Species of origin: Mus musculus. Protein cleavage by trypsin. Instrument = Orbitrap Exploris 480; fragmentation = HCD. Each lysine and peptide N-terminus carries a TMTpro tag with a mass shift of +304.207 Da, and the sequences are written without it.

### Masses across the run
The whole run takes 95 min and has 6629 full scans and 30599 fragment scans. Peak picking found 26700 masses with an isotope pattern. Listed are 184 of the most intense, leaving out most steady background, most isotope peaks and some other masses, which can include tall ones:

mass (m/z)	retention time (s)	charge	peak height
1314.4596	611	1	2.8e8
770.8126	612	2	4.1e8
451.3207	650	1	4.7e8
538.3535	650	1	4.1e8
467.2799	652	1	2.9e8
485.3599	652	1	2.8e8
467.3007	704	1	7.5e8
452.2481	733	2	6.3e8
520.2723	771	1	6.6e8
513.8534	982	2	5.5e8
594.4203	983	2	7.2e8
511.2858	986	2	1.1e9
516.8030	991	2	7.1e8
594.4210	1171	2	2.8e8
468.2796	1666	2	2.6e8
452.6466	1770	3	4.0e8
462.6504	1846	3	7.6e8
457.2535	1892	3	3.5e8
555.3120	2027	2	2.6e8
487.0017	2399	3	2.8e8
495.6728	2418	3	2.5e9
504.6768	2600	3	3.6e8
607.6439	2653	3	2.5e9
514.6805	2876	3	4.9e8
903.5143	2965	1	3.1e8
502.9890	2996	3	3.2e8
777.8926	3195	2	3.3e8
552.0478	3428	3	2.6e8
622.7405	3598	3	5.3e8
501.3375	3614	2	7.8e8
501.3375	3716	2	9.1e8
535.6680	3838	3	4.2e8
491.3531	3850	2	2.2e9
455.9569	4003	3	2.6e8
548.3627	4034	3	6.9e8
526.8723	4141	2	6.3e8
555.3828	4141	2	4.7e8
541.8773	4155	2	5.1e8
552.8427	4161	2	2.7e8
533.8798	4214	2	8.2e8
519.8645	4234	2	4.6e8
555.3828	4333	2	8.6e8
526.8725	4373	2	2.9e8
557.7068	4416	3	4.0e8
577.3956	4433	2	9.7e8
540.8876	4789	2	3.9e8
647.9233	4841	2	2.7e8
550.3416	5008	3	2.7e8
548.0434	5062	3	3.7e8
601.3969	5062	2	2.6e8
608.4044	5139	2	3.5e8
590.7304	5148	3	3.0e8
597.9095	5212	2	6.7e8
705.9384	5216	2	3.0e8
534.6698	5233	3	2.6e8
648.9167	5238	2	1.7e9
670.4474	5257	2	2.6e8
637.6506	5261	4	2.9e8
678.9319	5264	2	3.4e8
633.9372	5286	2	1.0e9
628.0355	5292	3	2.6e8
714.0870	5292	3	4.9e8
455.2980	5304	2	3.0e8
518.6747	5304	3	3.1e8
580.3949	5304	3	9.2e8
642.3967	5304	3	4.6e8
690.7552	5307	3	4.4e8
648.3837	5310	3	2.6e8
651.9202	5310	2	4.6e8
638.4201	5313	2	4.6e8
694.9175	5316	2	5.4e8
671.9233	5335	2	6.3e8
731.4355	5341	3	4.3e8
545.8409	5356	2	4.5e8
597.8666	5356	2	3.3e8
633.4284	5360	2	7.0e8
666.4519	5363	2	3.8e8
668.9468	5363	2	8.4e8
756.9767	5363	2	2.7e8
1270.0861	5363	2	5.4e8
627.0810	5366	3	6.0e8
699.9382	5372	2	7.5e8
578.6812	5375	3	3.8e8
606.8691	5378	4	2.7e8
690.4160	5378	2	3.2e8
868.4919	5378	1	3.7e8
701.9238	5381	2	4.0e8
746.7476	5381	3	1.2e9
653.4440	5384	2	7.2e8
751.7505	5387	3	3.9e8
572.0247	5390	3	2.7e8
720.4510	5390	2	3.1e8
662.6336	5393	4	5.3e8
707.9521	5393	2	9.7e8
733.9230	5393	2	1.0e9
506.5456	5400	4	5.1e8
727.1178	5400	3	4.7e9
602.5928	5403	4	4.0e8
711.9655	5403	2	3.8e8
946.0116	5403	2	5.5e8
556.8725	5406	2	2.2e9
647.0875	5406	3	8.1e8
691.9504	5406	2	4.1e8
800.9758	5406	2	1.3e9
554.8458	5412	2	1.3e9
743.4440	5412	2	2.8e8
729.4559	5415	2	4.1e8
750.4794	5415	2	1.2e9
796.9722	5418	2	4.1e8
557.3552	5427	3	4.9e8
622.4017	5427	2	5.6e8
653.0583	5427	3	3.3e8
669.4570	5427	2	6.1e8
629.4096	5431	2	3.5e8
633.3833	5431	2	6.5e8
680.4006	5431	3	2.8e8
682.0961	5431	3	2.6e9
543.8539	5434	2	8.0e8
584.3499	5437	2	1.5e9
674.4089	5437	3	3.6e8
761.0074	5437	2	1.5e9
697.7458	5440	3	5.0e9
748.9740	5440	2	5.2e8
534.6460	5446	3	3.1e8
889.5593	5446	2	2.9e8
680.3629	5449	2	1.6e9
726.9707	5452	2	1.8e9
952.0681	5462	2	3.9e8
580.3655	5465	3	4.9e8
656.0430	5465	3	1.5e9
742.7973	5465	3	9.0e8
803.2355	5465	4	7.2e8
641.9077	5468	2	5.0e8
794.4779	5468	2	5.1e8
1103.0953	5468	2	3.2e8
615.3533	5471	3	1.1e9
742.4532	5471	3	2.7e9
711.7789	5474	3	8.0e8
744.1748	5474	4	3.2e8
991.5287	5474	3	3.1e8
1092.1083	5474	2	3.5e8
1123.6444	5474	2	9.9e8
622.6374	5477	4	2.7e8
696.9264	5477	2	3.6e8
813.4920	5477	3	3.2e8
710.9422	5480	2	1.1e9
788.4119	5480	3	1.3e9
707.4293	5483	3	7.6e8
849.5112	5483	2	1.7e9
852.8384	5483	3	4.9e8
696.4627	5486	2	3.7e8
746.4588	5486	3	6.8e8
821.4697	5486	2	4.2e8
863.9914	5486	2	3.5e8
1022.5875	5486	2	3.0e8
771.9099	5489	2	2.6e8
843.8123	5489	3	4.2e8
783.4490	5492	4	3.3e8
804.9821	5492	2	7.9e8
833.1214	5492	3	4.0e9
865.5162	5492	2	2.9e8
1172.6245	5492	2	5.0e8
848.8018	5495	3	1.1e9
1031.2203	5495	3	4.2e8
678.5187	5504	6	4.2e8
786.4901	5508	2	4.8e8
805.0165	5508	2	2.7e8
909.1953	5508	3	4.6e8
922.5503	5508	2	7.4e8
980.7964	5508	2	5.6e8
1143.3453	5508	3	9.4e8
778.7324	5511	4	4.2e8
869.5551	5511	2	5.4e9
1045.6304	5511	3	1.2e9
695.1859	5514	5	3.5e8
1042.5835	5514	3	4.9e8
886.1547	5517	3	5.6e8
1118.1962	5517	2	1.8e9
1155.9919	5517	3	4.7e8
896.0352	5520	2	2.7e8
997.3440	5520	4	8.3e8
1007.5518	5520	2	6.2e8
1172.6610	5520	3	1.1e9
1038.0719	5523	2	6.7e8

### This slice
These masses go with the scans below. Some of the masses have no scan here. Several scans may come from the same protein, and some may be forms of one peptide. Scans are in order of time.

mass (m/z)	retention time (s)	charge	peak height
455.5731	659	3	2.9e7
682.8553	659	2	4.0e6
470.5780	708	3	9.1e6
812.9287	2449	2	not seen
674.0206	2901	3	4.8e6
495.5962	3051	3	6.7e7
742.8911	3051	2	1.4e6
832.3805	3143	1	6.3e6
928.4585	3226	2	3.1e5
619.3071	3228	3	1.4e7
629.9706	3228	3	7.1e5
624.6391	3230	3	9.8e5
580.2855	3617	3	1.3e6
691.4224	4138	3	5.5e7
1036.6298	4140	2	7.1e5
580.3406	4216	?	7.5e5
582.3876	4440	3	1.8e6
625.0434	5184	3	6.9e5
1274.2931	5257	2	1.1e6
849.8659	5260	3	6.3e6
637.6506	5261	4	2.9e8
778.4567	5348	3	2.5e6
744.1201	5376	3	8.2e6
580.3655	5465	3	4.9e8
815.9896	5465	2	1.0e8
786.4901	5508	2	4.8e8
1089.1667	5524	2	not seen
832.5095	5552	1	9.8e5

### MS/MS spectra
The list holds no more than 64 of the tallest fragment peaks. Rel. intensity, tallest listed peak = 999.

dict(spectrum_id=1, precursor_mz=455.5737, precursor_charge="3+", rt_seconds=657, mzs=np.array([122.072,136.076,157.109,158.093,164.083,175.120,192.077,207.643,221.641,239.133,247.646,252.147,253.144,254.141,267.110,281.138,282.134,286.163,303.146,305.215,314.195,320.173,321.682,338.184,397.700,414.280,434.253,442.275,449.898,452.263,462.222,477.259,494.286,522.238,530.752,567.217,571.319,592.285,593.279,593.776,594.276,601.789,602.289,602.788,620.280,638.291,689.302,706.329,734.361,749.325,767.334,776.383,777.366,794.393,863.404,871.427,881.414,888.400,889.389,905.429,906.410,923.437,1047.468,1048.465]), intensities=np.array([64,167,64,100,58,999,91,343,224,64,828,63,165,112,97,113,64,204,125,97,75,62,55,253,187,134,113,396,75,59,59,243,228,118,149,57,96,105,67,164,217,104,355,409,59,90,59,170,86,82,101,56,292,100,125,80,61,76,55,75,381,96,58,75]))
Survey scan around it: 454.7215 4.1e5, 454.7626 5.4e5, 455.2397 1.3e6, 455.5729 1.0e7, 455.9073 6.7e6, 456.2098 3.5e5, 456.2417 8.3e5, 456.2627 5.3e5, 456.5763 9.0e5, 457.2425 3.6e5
Assignment: HEANDYRR
ID confidence: 0.95
Other candidates: nothing close
Matched peaks:
136.076  Imm-Y
157.109  y1-H2O
158.093  y1-NH3
175.120  y1
221.641  b1++
239.133  y3-NH3++
247.646  y3++
286.163  b2++
305.215  whole tag
314.195  y2-NH3
320.173  internal YR
321.682  b3++
397.700  y6++
414.280  a1
442.275  b1
449.898  precursor-NH3+++
462.222  y7++
477.259  y3-NH3
494.286  y3
571.319  b2
592.285  y4-NH3
706.329  y5-NH3
776.383  y6-H2O
777.366  y6-NH3
794.393  y6
871.427  b5
905.429  y7-H2O
906.410  y7-NH3
923.437  y7

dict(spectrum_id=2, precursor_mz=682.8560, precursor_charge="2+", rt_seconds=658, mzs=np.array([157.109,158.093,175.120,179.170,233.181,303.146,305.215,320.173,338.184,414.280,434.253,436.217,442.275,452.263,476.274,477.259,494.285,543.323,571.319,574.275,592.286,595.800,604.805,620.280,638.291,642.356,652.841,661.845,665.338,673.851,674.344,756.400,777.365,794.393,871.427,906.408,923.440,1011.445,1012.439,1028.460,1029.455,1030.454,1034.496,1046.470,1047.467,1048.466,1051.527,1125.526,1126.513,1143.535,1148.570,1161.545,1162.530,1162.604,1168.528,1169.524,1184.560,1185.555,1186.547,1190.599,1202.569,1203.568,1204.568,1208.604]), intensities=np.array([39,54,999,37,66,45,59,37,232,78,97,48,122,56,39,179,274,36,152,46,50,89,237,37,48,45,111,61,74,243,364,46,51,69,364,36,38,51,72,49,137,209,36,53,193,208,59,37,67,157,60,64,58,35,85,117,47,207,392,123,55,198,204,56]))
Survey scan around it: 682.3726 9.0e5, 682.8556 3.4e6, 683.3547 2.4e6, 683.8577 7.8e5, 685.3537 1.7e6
Same neutral mass as scan 1, at another charge and at about the same time. Shared peaks include scan 1's b1, b2, b5, y1, y3, y6 and y7.
Assignment: HEANDYRR
ID confidence: 0.99
Other candidates: nothing close
Matched peaks:
157.109  y1-H2O
158.093  y1-NH3
175.120  y1
305.215  whole tag
320.173  internal YR
414.280  a1
436.217  b5++
442.275  b1
476.274  y3-H2O
477.259  y3-NH3
494.285  y3
543.323  a2
571.319  b2
592.286  y4-NH3
595.800  b7++
642.356  b3
673.851  precursor-H2O++
674.344  precursor-NH3++
756.400  b4
777.365  y6-NH3
794.393  y6
871.427  b5
906.408  y7-NH3
923.440  y7
1034.496  b6
1162.604  a7
1190.599  b7

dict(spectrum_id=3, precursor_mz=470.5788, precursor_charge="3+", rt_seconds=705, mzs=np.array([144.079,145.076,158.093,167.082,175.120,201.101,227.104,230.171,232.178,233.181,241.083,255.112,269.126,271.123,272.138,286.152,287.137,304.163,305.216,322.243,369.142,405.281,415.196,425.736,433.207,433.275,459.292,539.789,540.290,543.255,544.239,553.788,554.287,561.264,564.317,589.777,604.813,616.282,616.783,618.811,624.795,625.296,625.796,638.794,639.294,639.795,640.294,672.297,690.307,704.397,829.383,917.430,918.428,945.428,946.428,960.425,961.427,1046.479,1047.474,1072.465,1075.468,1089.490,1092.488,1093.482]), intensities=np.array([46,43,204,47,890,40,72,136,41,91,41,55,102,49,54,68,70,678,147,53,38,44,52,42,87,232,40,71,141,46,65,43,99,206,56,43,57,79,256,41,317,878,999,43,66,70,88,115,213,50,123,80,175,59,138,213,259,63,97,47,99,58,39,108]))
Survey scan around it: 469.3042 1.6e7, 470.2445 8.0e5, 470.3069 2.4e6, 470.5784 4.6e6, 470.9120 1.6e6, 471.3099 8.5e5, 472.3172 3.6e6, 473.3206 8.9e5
Assignment: QMREQEER
ID confidence: 0.99
Other candidates: nothing close
Matched peaks:
158.093  y1-NH3
175.120  y1
286.152  y2-H2O
287.137  y2-NH3
304.163  y2
305.216  whole tag
405.281  a1
415.196  y3-H2O
433.207  y3
433.275  b1
543.255  y4-H2O
544.239  y4-NH3
553.788  b6++
561.264  y4
564.317  b2
672.297  y5-H2O
690.307  y5
829.383  y6-NH3
960.425  y7-NH3
961.427  y7-NH3 isotope

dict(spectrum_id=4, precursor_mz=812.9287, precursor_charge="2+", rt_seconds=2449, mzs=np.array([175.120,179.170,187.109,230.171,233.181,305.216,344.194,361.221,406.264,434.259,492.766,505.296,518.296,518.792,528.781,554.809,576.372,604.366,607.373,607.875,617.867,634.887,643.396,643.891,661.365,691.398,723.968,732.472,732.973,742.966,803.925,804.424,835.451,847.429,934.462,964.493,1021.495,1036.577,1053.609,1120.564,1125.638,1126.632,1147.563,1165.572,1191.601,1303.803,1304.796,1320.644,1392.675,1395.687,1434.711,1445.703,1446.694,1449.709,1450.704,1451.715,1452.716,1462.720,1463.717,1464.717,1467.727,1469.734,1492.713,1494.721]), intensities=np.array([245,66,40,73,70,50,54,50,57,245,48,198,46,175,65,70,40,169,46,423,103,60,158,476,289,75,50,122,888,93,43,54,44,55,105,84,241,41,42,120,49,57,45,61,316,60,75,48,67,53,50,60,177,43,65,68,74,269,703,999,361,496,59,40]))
Assignment: EAVSSGEGGSVSVR
ID confidence: 0.99
Other candidates: nothing close
Matched peaks:
175.120  y1
305.216  whole tag
344.194  y3-NH3
361.221  y3
406.264  a1
434.259  b1
505.296  b2
576.372  a3
604.366  b3
661.365  y7
691.398  b4
803.925  precursor-H2O++
804.424  precursor-NH3++
835.451  b6
847.429  y9
934.462  y10
964.493  b7
1120.564  y12
1147.563  b10-H2O
1165.572  b10
1191.601  y13

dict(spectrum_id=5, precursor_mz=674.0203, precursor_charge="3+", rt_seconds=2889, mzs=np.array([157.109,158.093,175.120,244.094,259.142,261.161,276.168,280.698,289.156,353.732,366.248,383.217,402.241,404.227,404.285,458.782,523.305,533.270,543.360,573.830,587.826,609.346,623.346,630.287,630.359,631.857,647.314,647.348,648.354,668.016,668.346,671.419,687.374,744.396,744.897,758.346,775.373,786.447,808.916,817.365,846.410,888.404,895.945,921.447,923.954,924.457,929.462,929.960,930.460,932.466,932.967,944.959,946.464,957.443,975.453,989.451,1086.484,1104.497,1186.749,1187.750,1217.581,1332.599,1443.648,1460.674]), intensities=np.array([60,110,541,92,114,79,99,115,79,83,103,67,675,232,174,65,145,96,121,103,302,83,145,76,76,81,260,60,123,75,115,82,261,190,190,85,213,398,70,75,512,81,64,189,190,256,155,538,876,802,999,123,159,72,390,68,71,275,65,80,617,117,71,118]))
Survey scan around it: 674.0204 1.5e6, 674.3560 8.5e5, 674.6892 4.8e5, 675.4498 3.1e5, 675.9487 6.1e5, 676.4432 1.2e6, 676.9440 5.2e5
Assignment: VRQDLEEAQNEQTR
ID confidence: 0.99
Other candidates: nothing close
Matched peaks:
157.109  y1-H2O
158.093  y1-NH3
175.120  y1
244.094  internal QD
259.142  y2-NH3
276.168  y2
280.698  b2++
402.241  b4++
404.227  y3
404.285  b1
458.782  b5++
523.305  b6++
533.270  y4
543.360  b2-NH3
587.826  b7++
623.346  b8++
630.287  y5-NH3
647.314  y5
668.016  precursor-H2O+++
668.346  precursor-NH3+++
671.419  b3-NH3
687.374  b9++
744.396  b10++
744.897  b10++ isotope
758.346  y6-NH3
775.373  y6
786.447  b4-NH3
808.916  b11++
846.410  y7
957.443  y8-H2O
975.453  y8
1086.484  y9-H2O
1104.497  y9
1217.581  y10
1332.599  y11
1443.648  y12-NH3
1460.674  y12

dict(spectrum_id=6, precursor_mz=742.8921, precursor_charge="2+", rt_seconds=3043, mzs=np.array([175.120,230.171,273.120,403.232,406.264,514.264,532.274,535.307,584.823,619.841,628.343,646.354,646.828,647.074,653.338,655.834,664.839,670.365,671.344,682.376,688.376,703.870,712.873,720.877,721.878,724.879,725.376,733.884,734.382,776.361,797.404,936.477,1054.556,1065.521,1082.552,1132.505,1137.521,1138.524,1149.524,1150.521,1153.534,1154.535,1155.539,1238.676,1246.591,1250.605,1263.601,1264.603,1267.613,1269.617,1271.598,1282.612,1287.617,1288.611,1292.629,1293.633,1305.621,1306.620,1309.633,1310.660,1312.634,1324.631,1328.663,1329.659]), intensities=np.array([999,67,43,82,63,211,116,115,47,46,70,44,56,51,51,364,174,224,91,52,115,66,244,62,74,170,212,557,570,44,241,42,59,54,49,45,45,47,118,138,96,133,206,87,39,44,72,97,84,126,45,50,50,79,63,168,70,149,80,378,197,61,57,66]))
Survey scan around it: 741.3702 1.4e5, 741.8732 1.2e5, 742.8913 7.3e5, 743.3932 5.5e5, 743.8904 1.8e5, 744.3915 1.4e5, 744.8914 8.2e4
Assignment: TEFDRELDR
ID confidence: 0.99
Other candidates: nothing close
Matched peaks:
175.120  y1
273.120  y2-NH3
403.232  y3
406.264  b1
514.264  y4-H2O
532.274  y4
535.307  b2
646.828  b8-H2O++
655.834  b8++
670.365  y5-H2O
671.344  y5-NH3
682.376  b3
688.376  y5
733.884  precursor-H2O++
734.382  precursor-NH3++
797.404  b4
936.477  b5-NH3
1054.556  a6
1065.521  b6-NH3
1082.552  b6
1293.633  b8-NH3
1310.660  b8

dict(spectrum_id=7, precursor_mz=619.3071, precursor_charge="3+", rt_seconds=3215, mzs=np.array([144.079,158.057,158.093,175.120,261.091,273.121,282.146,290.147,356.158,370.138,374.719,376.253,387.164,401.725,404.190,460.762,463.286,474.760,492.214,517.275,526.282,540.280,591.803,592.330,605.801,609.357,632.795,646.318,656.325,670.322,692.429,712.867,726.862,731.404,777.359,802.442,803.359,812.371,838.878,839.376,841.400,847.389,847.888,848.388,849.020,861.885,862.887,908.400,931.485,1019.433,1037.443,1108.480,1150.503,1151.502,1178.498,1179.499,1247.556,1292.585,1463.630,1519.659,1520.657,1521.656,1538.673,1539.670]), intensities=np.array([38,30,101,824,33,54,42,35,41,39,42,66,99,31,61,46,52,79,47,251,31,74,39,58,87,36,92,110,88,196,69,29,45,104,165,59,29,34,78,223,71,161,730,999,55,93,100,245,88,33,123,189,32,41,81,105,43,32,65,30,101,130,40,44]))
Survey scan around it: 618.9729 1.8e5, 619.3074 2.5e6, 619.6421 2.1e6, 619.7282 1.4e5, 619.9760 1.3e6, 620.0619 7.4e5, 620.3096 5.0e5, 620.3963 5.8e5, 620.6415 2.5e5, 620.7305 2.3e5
Assignment: ASERAEMMELNDR
ID confidence: 0.99
Other candidates: nothing close
Matched peaks:
158.093  y1-NH3
175.120  y1
261.091  internal EM
273.121  y2-NH3
290.147  y2
374.719  b4++
376.253  b1
387.164  y3-NH3
401.725  b5-NH3++
404.190  y3
463.286  b2
474.760  b6++
517.275  y4
540.280  b7++
592.330  b3
605.801  b8++
632.795  y10++
646.318  y5
670.322  b9++
726.862  b10++
731.404  b4-NH3
777.359  y6
802.442  b5-NH3
841.400  b12++
908.400  y7
931.485  b6-NH3
1019.433  y8-H2O
1037.443  y8
1108.480  y9
1247.556  y10-NH3
1463.630  y12-NH3

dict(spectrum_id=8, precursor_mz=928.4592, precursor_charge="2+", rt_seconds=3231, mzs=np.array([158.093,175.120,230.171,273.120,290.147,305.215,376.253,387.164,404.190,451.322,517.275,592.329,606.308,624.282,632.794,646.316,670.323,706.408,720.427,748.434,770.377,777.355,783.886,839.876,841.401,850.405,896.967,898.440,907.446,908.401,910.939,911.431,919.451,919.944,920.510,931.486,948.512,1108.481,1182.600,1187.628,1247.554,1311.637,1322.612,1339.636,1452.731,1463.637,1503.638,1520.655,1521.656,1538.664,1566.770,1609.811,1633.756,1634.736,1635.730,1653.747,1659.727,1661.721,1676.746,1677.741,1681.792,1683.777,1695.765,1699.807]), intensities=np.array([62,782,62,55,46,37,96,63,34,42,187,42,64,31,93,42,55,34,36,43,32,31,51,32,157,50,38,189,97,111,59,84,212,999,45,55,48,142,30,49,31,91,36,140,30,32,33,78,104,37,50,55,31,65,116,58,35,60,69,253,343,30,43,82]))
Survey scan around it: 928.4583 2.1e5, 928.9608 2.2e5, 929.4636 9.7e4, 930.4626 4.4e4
The same neutral mass as scan 7, at another charge and at about the same time. Recurring here: scan 7's y2, y3, y4, y5, y6, y7, y9 and y10++.
Assignment: ASERAEMMELNDR
ID confidence: 0.99
Other candidates: nothing close
Matched peaks:
158.093  y1-NH3
175.120  y1
273.120  y2-NH3
290.147  y2
305.215  whole tag
376.253  b1
387.164  y3-NH3
404.190  y3
517.275  y4
592.329  b3
624.282  y10-NH3++
632.794  y10++
646.316  y5
670.323  b9++
748.434  b4
777.355  y6
783.886  b11++
841.401  b12++
908.401  y7
919.451  precursor-H2O++
919.944  precursor-NH3++
920.510  a6
931.486  b6-NH3
948.512  b6
1108.481  y9
1247.554  y10-NH3
1311.637  a9
1322.612  b9-NH3
1339.636  b9
1452.731  b10
1463.637  y12-NH3
1566.770  b11
1681.792  b12

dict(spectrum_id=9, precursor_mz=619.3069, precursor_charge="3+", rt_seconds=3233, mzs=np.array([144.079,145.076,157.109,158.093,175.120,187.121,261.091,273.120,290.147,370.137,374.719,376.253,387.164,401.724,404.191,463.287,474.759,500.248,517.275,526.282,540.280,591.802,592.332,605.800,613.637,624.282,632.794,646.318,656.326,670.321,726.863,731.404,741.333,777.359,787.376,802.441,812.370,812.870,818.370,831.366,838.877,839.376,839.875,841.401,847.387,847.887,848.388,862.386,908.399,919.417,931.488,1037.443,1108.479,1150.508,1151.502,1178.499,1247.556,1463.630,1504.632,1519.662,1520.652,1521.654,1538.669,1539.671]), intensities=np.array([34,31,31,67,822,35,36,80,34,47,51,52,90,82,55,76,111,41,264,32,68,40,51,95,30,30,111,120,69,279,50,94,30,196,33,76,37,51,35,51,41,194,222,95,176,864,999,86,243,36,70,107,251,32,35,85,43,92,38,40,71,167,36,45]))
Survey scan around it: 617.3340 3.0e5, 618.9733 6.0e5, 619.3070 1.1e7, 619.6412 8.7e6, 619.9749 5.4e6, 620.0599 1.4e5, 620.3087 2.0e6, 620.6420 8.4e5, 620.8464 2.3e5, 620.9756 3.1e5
The same precursor as scan 7 and at about the same time. Shared peaks include that scan's y3, y4, y5, y6, y7, y8, y9 and y10++.
Assignment: ASERAEMMELNDR
ID confidence: 0.99
Other candidates: nothing close
Matched peaks:
157.109  y1-H2O
158.093  y1-NH3
175.120  y1
261.091  internal EM
273.120  y2-NH3
290.147  y2
374.719  b4++
376.253  b1
387.164  y3-NH3
401.724  b5-NH3++
404.191  y3
463.287  b2
474.759  b6++
500.248  y4-NH3
517.275  y4
540.280  b7++
592.332  b3
605.800  b8++
624.282  y10-NH3++
632.794  y10++
646.318  y5
670.321  b9++
726.863  b10++
731.404  b4-NH3
777.359  y6
802.441  b5-NH3
841.401  b12++
908.399  y7
931.488  b6-NH3
1037.443  y8
1108.479  y9
1247.556  y10-NH3
1463.630  y12-NH3

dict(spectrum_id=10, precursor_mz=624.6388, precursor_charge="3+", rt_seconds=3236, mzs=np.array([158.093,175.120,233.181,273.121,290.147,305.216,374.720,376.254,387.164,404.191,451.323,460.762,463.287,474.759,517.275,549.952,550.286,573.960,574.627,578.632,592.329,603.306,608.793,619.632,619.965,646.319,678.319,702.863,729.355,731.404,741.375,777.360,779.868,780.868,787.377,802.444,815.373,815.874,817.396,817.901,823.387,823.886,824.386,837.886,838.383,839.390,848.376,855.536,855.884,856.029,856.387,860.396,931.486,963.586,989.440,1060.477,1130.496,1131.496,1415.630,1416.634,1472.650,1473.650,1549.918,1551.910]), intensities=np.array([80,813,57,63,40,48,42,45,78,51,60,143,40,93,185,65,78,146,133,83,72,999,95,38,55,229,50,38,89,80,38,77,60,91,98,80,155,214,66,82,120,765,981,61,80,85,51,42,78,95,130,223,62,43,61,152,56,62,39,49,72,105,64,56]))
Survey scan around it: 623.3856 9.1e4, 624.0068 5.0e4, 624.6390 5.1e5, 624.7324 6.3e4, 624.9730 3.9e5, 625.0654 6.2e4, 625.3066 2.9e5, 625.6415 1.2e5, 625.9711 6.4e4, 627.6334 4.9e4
Relative to scan 8, the neutral mass is about 15.99 Da heavier. Recurring here: that scan's b1, b3, y1, y2, y3, y4, y5 and y6. Moved by the same mass, divided by the ion's charge: that scan's b9++ to 678.319.
Assignment: ASERAEM[Oxidation]MELNDR
ID confidence: 0.95
Other candidates: nothing close
Matched peaks:
158.093  y1-NH3
175.120  y1
273.121  y2-NH3
290.147  y2
305.216  whole tag
374.720  b4++
376.254  b1
387.164  y3-NH3
404.191  y3
463.287  b2
474.759  b6++
517.275  y4
592.329  b3
603.306  precursor-CH4SO+++
646.319  y5
678.319  b9++
731.404  b4-NH3
777.360  y6
802.444  b5-NH3
860.396  y7-CH4SO
931.486  b6-NH3
989.440  y8-CH4SO
1060.477  y9-CH4SO

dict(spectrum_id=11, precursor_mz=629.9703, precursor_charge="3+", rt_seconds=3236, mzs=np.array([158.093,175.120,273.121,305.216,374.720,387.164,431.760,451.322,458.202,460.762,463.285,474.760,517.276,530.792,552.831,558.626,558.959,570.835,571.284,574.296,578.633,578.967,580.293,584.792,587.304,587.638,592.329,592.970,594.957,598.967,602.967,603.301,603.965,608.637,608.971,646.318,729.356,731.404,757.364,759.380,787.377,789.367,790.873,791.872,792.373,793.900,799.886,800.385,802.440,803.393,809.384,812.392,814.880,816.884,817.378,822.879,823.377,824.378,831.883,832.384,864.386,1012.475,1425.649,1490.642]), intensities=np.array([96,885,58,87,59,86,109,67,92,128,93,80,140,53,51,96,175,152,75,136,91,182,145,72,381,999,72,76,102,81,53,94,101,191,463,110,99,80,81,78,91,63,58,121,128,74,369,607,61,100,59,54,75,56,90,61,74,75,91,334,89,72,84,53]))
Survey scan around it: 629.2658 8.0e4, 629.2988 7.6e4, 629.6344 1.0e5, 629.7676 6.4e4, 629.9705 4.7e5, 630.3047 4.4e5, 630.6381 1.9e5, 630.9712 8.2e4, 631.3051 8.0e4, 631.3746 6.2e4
Relative to scan 10, this peptide measures about 15.99 Da heavier. Shared peaks include scan 10's b2, b3, b4++, b6++, y1, y4 and y5.
Assignment: ASERAEM[Oxidation]M[Oxidation]ELNDR
ID confidence: 0.99
Other candidates: nothing close
Matched peaks:
158.093  y1-NH3
175.120  y1
273.121  y2-NH3
305.216  whole tag
374.720  b4++
387.164  y3-NH3
463.285  b2
474.760  b6++
517.276  y4
592.329  b3
608.637  precursor-CH4SO+++
646.318  y5
729.356  y6-CH4SO
731.404  b4-NH3
790.873  b11-H2O++
799.886  b11++
800.385  b11++ isotope
802.440  b5-NH3

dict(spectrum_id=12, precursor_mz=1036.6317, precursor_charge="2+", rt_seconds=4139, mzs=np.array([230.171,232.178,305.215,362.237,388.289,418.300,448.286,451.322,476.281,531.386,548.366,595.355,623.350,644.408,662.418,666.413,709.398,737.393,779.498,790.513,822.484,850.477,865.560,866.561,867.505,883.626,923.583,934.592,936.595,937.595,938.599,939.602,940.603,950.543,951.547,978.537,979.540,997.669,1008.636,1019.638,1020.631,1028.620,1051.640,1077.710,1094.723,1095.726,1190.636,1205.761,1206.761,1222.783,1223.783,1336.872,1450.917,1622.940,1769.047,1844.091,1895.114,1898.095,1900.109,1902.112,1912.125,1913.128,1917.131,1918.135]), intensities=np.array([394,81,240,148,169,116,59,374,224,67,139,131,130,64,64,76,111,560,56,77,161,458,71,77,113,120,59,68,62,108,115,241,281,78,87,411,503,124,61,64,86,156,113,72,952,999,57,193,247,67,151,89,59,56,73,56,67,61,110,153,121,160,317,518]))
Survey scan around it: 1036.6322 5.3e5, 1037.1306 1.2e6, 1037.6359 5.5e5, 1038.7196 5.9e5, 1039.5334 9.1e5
Assignment: GNFNIQPNKK
ID confidence: 0.99
Other candidates: nothing close
Matched peaks:
305.215  whole tag
362.237  b1
448.286  a2
451.322  y1
476.281  b2
595.355  a3
623.350  b3
644.408  internal PNK
709.398  a4
737.393  b4
822.484  a5
850.477  b5
883.626  y2
950.543  a6
951.547  a6 isotope
978.537  b6
979.540  b6 isotope
997.669  y3
1094.723  y4
1095.726  y4 isotope
1205.761  y5-NH3
1206.761  y5-NH3 isotope
1222.783  y5

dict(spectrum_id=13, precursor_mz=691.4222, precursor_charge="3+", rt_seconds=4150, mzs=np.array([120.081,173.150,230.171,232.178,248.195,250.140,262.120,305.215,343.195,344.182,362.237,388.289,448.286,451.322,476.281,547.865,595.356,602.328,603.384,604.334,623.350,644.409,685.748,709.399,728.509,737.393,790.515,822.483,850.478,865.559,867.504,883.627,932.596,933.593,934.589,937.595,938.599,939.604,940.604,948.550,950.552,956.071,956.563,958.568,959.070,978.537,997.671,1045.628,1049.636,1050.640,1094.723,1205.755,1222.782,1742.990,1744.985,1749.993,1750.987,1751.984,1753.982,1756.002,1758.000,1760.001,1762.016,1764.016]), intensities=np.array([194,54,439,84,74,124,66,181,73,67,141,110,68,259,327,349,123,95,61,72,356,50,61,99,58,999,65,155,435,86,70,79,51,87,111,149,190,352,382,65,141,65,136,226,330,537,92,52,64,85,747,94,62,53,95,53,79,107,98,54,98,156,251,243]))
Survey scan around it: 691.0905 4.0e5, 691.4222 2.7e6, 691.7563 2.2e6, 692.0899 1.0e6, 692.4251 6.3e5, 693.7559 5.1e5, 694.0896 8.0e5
Same neutral mass as scan 12, in a different charge state and at about the same time. Shared peaks include scan 12's b4, b5, b6, y1, y2, y3, y4 and y5.
Assignment: GNFNIQPNKK
ID confidence: 0.99
Other candidates: nothing close
Matched peaks:
120.081  Imm-F
262.120  internal NF
305.215  whole tag
362.237  b1
448.286  a2
451.322  y1
476.281  b2
547.865  y4++
595.356  a3
603.384  y5-NH3++
623.350  b3
644.409  internal PNK
685.748  precursor-NH3+++
709.399  a4
737.393  b4
822.483  a5
850.478  b5
883.627  y2
978.537  b6
997.671  y3
1094.723  y4
1205.755  y5-NH3
1222.782  y5

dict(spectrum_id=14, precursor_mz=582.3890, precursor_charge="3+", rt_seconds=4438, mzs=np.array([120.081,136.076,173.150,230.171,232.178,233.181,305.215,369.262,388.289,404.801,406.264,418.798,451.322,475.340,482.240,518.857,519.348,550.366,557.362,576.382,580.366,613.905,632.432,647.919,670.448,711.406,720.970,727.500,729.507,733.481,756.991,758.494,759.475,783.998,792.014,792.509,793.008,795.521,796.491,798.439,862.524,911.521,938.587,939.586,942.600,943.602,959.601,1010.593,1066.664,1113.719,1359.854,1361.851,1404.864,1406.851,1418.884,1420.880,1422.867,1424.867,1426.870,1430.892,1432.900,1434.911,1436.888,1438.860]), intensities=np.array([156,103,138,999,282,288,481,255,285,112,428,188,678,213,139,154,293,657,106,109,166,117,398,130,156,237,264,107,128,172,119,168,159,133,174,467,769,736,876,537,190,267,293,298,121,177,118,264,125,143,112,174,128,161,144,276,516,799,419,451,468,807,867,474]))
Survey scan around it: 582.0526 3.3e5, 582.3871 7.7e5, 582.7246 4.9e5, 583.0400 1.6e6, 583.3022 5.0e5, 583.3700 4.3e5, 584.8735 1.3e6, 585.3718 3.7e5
Assignment: TLLTEKK
ID confidence: 0.90
Other candidates: nothing close
Matched peaks:
305.215  whole tag
406.264  b1
451.322  y1
519.348  b2
557.362  y4++
576.382  precursor-H2O+++
613.905  y5++
632.432  b3
647.919  b6++
670.448  y6++
733.481  b4
862.524  b5
1113.719  y4

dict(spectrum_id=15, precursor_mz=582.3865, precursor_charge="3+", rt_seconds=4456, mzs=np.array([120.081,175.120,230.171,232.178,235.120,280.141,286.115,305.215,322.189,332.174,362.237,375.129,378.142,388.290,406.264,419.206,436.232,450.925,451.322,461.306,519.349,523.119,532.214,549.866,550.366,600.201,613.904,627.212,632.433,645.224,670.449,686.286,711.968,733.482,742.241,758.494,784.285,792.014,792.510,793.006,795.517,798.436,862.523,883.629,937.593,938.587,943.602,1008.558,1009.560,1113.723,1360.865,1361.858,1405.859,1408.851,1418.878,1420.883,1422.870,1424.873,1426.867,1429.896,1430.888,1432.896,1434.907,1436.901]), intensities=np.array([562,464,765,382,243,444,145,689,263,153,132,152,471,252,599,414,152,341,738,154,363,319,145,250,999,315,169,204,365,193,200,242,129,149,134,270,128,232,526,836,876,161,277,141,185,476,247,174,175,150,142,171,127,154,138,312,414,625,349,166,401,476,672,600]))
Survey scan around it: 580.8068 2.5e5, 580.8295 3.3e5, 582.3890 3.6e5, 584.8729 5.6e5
The same precursor as scan 14 and at about the same time. The peaks in common include scan 14's b2, b3, b4, b5, y1, y4, y5++ and y6++.
Assignment: TLLTEKK
ID confidence: 0.90
Other candidates: nothing close
Matched peaks:
305.215  whole tag
406.264  b1
451.322  y1
519.349  b2
613.904  y5++
632.433  b3
670.449  y6++
733.482  b4
862.523  b5
883.629  y2
1113.723  y4

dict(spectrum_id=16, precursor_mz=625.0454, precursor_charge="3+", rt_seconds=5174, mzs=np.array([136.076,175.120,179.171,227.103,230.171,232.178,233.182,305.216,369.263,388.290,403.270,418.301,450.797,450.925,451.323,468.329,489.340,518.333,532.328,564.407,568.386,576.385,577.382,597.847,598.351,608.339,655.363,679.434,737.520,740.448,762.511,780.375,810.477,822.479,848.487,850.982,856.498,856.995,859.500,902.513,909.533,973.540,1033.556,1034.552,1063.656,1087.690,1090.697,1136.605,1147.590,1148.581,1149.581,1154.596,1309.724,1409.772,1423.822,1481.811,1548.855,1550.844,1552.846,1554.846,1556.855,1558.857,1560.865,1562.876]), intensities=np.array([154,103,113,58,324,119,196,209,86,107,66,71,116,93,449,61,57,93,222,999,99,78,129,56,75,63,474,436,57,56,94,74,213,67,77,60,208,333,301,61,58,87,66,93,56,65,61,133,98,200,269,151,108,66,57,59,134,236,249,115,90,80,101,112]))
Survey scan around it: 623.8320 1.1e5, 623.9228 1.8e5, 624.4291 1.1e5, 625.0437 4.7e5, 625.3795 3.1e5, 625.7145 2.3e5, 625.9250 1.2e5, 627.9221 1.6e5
Assignment: KYYMDLK
ID confidence: 0.99
Other candidates: nothing close
Matched peaks:
136.076  Imm-Y
305.216  whole tag
369.263  b1++
450.797  b2++
451.323  y1
532.328  b3++
564.407  y2
597.847  b4++
598.351  b4++ isotope
655.363  b5++
679.434  y3
737.520  b1
810.477  y4
973.540  y5
1063.656  b3
1136.605  y6
1309.724  b5

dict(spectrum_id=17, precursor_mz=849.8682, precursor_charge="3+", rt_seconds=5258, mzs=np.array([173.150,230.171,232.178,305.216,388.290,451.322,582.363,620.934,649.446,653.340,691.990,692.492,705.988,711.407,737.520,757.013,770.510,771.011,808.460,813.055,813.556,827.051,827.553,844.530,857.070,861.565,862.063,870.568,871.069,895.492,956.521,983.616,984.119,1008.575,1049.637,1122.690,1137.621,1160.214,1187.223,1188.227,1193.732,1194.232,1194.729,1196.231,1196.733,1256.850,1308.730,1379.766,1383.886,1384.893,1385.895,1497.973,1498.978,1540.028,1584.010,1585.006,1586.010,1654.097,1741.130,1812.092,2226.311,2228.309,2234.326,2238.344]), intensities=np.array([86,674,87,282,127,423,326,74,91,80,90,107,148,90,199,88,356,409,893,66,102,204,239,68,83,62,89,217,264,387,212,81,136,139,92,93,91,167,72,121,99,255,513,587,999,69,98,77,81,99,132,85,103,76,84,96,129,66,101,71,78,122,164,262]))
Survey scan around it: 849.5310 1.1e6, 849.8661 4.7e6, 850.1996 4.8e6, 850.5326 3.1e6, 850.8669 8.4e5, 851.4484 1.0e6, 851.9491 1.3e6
Assignment: KKAGLELSPEMK
ID confidence: 0.99
Other candidates: nothing close
Matched peaks:
305.216  whole tag
451.322  y1
582.363  y2
620.934  b3++
649.446  b4++
705.988  b5++
711.407  y3
737.520  b1
770.510  b6++
771.011  b6++ isotope
808.460  y4
827.051  b7++
827.553  b7++ isotope
861.565  b8-H2O++
862.063  b8-H2O++ isotope
870.568  b8++
871.069  b8++ isotope
895.492  y5
983.616  b10++
984.119  b10++ isotope
1008.575  y6
1137.621  y7

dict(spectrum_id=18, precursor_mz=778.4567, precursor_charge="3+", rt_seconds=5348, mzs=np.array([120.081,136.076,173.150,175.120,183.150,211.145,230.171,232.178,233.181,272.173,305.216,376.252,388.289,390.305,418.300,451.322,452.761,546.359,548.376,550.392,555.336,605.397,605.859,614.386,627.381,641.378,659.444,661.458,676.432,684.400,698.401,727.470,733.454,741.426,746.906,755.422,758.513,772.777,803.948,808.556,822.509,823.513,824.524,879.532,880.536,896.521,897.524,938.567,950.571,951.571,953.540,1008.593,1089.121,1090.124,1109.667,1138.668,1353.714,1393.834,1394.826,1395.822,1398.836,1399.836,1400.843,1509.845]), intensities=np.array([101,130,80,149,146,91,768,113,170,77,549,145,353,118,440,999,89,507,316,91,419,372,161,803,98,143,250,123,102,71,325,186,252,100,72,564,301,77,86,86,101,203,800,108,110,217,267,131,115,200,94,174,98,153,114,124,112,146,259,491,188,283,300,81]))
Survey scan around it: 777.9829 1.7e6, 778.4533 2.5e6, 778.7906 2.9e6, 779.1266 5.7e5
Assignment: AKWDTANNPLYK
ID confidence: 0.99
Other candidates: nothing close
Matched peaks:
136.076  Imm-Y
305.216  whole tag
376.252  b1
451.322  y1
555.336  b4++
605.859  b5++
614.386  y2
641.378  b6++
698.401  b7++
727.470  y3
746.906  b8-NH3++
755.422  b8++
772.777  precursor-NH3+++
803.948  b9++
808.556  b2
824.524  y4
938.567  y5
1109.667  b4
1509.845  b8

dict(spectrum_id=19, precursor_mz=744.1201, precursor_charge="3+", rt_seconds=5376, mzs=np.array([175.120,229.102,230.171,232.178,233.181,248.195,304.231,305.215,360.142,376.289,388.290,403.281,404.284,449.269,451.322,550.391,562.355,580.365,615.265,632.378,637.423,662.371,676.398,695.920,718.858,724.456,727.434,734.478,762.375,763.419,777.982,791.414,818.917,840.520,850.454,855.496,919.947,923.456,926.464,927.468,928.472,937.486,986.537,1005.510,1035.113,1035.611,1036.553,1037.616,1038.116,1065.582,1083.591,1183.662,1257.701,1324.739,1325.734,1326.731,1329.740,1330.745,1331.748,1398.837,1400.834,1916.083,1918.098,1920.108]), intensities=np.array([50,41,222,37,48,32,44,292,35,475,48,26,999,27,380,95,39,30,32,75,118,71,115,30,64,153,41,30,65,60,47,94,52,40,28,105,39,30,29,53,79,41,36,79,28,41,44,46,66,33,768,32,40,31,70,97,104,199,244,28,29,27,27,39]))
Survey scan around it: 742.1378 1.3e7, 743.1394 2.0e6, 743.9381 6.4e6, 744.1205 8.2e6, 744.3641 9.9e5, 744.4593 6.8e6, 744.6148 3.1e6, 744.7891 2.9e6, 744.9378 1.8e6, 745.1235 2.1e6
Assignment: GSLNPGKQLFEK
ID confidence: 0.90
Other candidates: nothing close
Matched peaks:
305.215  whole tag
449.269  b2
451.322  y1
562.355  b3
580.365  y2
676.398  b4
695.920  b8++
727.434  y3
777.982  y8++
840.520  y4

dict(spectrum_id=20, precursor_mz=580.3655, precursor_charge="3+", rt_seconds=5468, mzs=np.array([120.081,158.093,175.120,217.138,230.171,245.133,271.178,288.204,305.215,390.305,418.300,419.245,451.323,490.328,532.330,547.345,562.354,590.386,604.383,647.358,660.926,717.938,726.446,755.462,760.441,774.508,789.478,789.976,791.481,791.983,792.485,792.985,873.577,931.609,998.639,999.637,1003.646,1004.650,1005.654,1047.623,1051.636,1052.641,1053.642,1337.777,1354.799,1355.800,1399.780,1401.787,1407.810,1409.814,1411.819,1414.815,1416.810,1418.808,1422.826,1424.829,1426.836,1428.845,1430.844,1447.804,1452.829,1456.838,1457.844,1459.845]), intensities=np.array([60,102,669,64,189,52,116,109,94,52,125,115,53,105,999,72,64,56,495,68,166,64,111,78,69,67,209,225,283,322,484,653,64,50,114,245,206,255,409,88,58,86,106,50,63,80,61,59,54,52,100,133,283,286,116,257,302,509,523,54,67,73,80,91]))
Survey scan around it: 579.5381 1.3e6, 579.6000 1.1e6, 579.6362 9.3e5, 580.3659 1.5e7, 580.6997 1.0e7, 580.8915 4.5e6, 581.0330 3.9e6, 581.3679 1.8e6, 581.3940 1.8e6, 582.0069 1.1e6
Assignment: LEKLDIMIR
ID confidence: 0.99
Other candidates: nothing close
Matched peaks:
158.093  y1-NH3
175.120  y1
271.178  y2-NH3
288.204  y2
305.215  whole tag
390.305  a1
418.300  b1
419.245  y3
490.328  b3++
532.330  y4
547.345  b2
604.383  b5++
647.358  y5
660.926  b6++
717.938  b7-NH3++
726.446  b7++
760.441  y6
774.508  internal KLDI

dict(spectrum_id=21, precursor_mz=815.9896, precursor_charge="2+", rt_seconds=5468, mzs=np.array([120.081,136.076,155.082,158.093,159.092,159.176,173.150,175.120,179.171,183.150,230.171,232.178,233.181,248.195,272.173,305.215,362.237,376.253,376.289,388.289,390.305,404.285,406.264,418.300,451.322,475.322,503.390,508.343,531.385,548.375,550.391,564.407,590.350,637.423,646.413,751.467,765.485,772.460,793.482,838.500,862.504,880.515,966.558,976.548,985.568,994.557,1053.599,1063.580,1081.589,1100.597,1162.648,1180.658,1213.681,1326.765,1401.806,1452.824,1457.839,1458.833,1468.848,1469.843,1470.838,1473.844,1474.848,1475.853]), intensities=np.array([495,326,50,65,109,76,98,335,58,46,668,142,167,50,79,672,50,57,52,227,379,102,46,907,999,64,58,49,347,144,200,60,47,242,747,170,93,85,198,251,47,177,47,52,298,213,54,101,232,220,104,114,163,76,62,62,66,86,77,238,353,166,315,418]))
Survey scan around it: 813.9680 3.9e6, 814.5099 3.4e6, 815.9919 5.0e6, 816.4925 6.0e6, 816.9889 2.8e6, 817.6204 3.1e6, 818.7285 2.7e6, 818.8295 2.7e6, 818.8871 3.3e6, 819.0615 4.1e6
Assignment: LIDFSNSVK
ID confidence: 0.99
Other candidates: nothing close
Matched peaks:
120.081  Imm-F
305.215  whole tag
390.305  a1
418.300  b1
451.322  y1
503.390  a2
531.385  b2
550.391  y2
637.423  y3
646.413  b3
751.467  y4
765.485  a4
793.482  b4
838.500  y5
862.504  b5-H2O
880.515  b5
966.558  a6
976.548  b6-H2O
985.568  y6
994.557  b6
1053.599  a7
1063.580  b7-H2O
1081.589  b7
1100.597  y7
1162.648  b8-H2O
1180.658  b8
1213.681  y8

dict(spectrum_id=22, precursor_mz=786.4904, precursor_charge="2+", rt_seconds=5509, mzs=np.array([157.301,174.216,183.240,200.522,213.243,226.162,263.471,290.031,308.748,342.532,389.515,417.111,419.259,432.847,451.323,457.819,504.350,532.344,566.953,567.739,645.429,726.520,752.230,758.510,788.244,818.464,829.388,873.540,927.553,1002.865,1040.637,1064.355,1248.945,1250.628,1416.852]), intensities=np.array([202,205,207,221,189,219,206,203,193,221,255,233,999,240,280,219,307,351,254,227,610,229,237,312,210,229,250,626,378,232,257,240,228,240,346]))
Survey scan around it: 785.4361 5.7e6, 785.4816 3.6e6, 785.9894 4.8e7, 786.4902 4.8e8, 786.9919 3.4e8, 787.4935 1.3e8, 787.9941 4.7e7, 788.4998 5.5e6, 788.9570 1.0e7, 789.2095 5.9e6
Assignment: NILIDFTK
ID confidence: 0.85
Other candidates: something unlisted [0.15]
Matched peaks:
419.259  b1
451.323  y1
504.350  a2
532.344  b2
645.429  b3
758.510  b4
873.540  b5
927.553  y5
1040.637  y6

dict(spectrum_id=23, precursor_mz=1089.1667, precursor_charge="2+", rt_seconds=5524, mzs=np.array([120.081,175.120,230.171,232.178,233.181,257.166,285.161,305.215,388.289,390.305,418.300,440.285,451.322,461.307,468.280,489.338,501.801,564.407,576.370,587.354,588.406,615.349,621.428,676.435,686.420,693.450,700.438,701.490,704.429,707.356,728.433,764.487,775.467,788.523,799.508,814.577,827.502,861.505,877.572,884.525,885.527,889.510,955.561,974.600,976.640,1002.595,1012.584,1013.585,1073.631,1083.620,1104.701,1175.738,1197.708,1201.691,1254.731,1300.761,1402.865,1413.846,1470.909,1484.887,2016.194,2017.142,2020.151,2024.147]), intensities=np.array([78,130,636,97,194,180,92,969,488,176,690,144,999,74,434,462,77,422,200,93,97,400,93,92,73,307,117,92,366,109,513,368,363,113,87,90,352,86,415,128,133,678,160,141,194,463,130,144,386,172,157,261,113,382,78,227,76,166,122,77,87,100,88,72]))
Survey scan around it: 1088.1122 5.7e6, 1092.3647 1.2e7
Assignment: LASQANIAQVLAELK
ID confidence: 0.99
Other candidates: nothing close
Matched peaks:
305.215  whole tag
390.305  a1
418.300  b1
451.322  y1
489.338  b2
564.407  y2
576.370  b3
676.435  a4
686.420  b4-H2O
693.450  y3
704.429  b4
764.487  y4
775.467  b5
877.572  y5
889.510  b6
974.600  a7
976.640  y6
1002.595  b7
1073.631  b8
1104.701  y7
1175.738  y8
1201.691  b9
1300.761  b10
1402.865  y10
1413.846  b11
1484.887  b12

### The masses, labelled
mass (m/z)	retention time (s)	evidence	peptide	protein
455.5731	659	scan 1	HEANDYRR	Gfap
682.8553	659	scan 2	HEANDYRR	Gfap
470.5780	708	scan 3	QMREQEER	Gfap
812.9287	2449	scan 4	EAVSSGEGGSVSVR	Gprin1
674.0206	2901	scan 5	VRQDLEEAQNEQTR	Kif3c
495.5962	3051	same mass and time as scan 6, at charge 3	TEFDRELDR	Hk1
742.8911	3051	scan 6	TEFDRELDR	Hk1
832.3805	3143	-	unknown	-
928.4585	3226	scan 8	ASERAEMMELNDR	Gfap
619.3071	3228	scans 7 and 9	ASERAEMMELNDR	Gfap
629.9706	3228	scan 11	ASERAEM[Oxidation]M[Oxidation]ELNDR	Gfap
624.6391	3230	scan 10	ASERAEM[Oxidation]MELNDR	Gfap
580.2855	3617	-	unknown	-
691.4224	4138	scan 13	GNFNIQPNKK	Cyb5r1
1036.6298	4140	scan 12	GNFNIQPNKK	Cyb5r1
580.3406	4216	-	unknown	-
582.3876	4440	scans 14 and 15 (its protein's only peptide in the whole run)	TLLTEKK	Gtf3c6 (rests on one peptide)
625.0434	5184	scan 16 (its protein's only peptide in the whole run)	KYYMDLK	Pura (rests on one peptide)
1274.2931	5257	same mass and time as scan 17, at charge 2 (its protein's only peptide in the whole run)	KKAGLELSPEMK	Calb1 (rests on one peptide)
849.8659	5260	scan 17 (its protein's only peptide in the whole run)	KKAGLELSPEMK	Calb1 (rests on one peptide)
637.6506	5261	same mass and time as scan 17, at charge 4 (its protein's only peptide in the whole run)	KKAGLELSPEMK	Calb1 (rests on one peptide)
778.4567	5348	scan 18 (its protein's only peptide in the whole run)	AKWDTANNPLYK	Itgb3 (rests on one peptide)
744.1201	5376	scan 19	GSLNPGKQLFEK	Hk1 (or a close relative)
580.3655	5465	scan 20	LEKLDIMIR	Ap1b1 (or a close relative)
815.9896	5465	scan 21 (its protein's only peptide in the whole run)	LIDFSNSVK	Pls3 (rests on one peptide)
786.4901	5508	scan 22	NILIDFTK	Hk1 (or a close relative)
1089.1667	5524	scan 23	LASQANIAQVLAELK	Ap1b1 (or a close relative)
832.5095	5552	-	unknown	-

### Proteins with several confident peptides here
- Scans 1, 2, 3, 7, 8, 9, 10 and 11: 3 peptides of Glial fibrillary acidic protein (Gfap, P03995). These scans cover residues 64-76, 277-284 and 306-313 of its 430 residues.
- Scans 6, 19 and 22: 3 peptides of Hexokinase-1 (Hk1, P17710). These scans cover residues 331-351 and 812-819 of its 974 residues. 2 of the peptides could also come from a close relative.
- Scans 20 and 23: 2 peptides of AP-1 complex subunit beta-1 (Ap1b1, O35643). These scans cover residues 336-359 of its 943 residues. Each could also come from a close relative.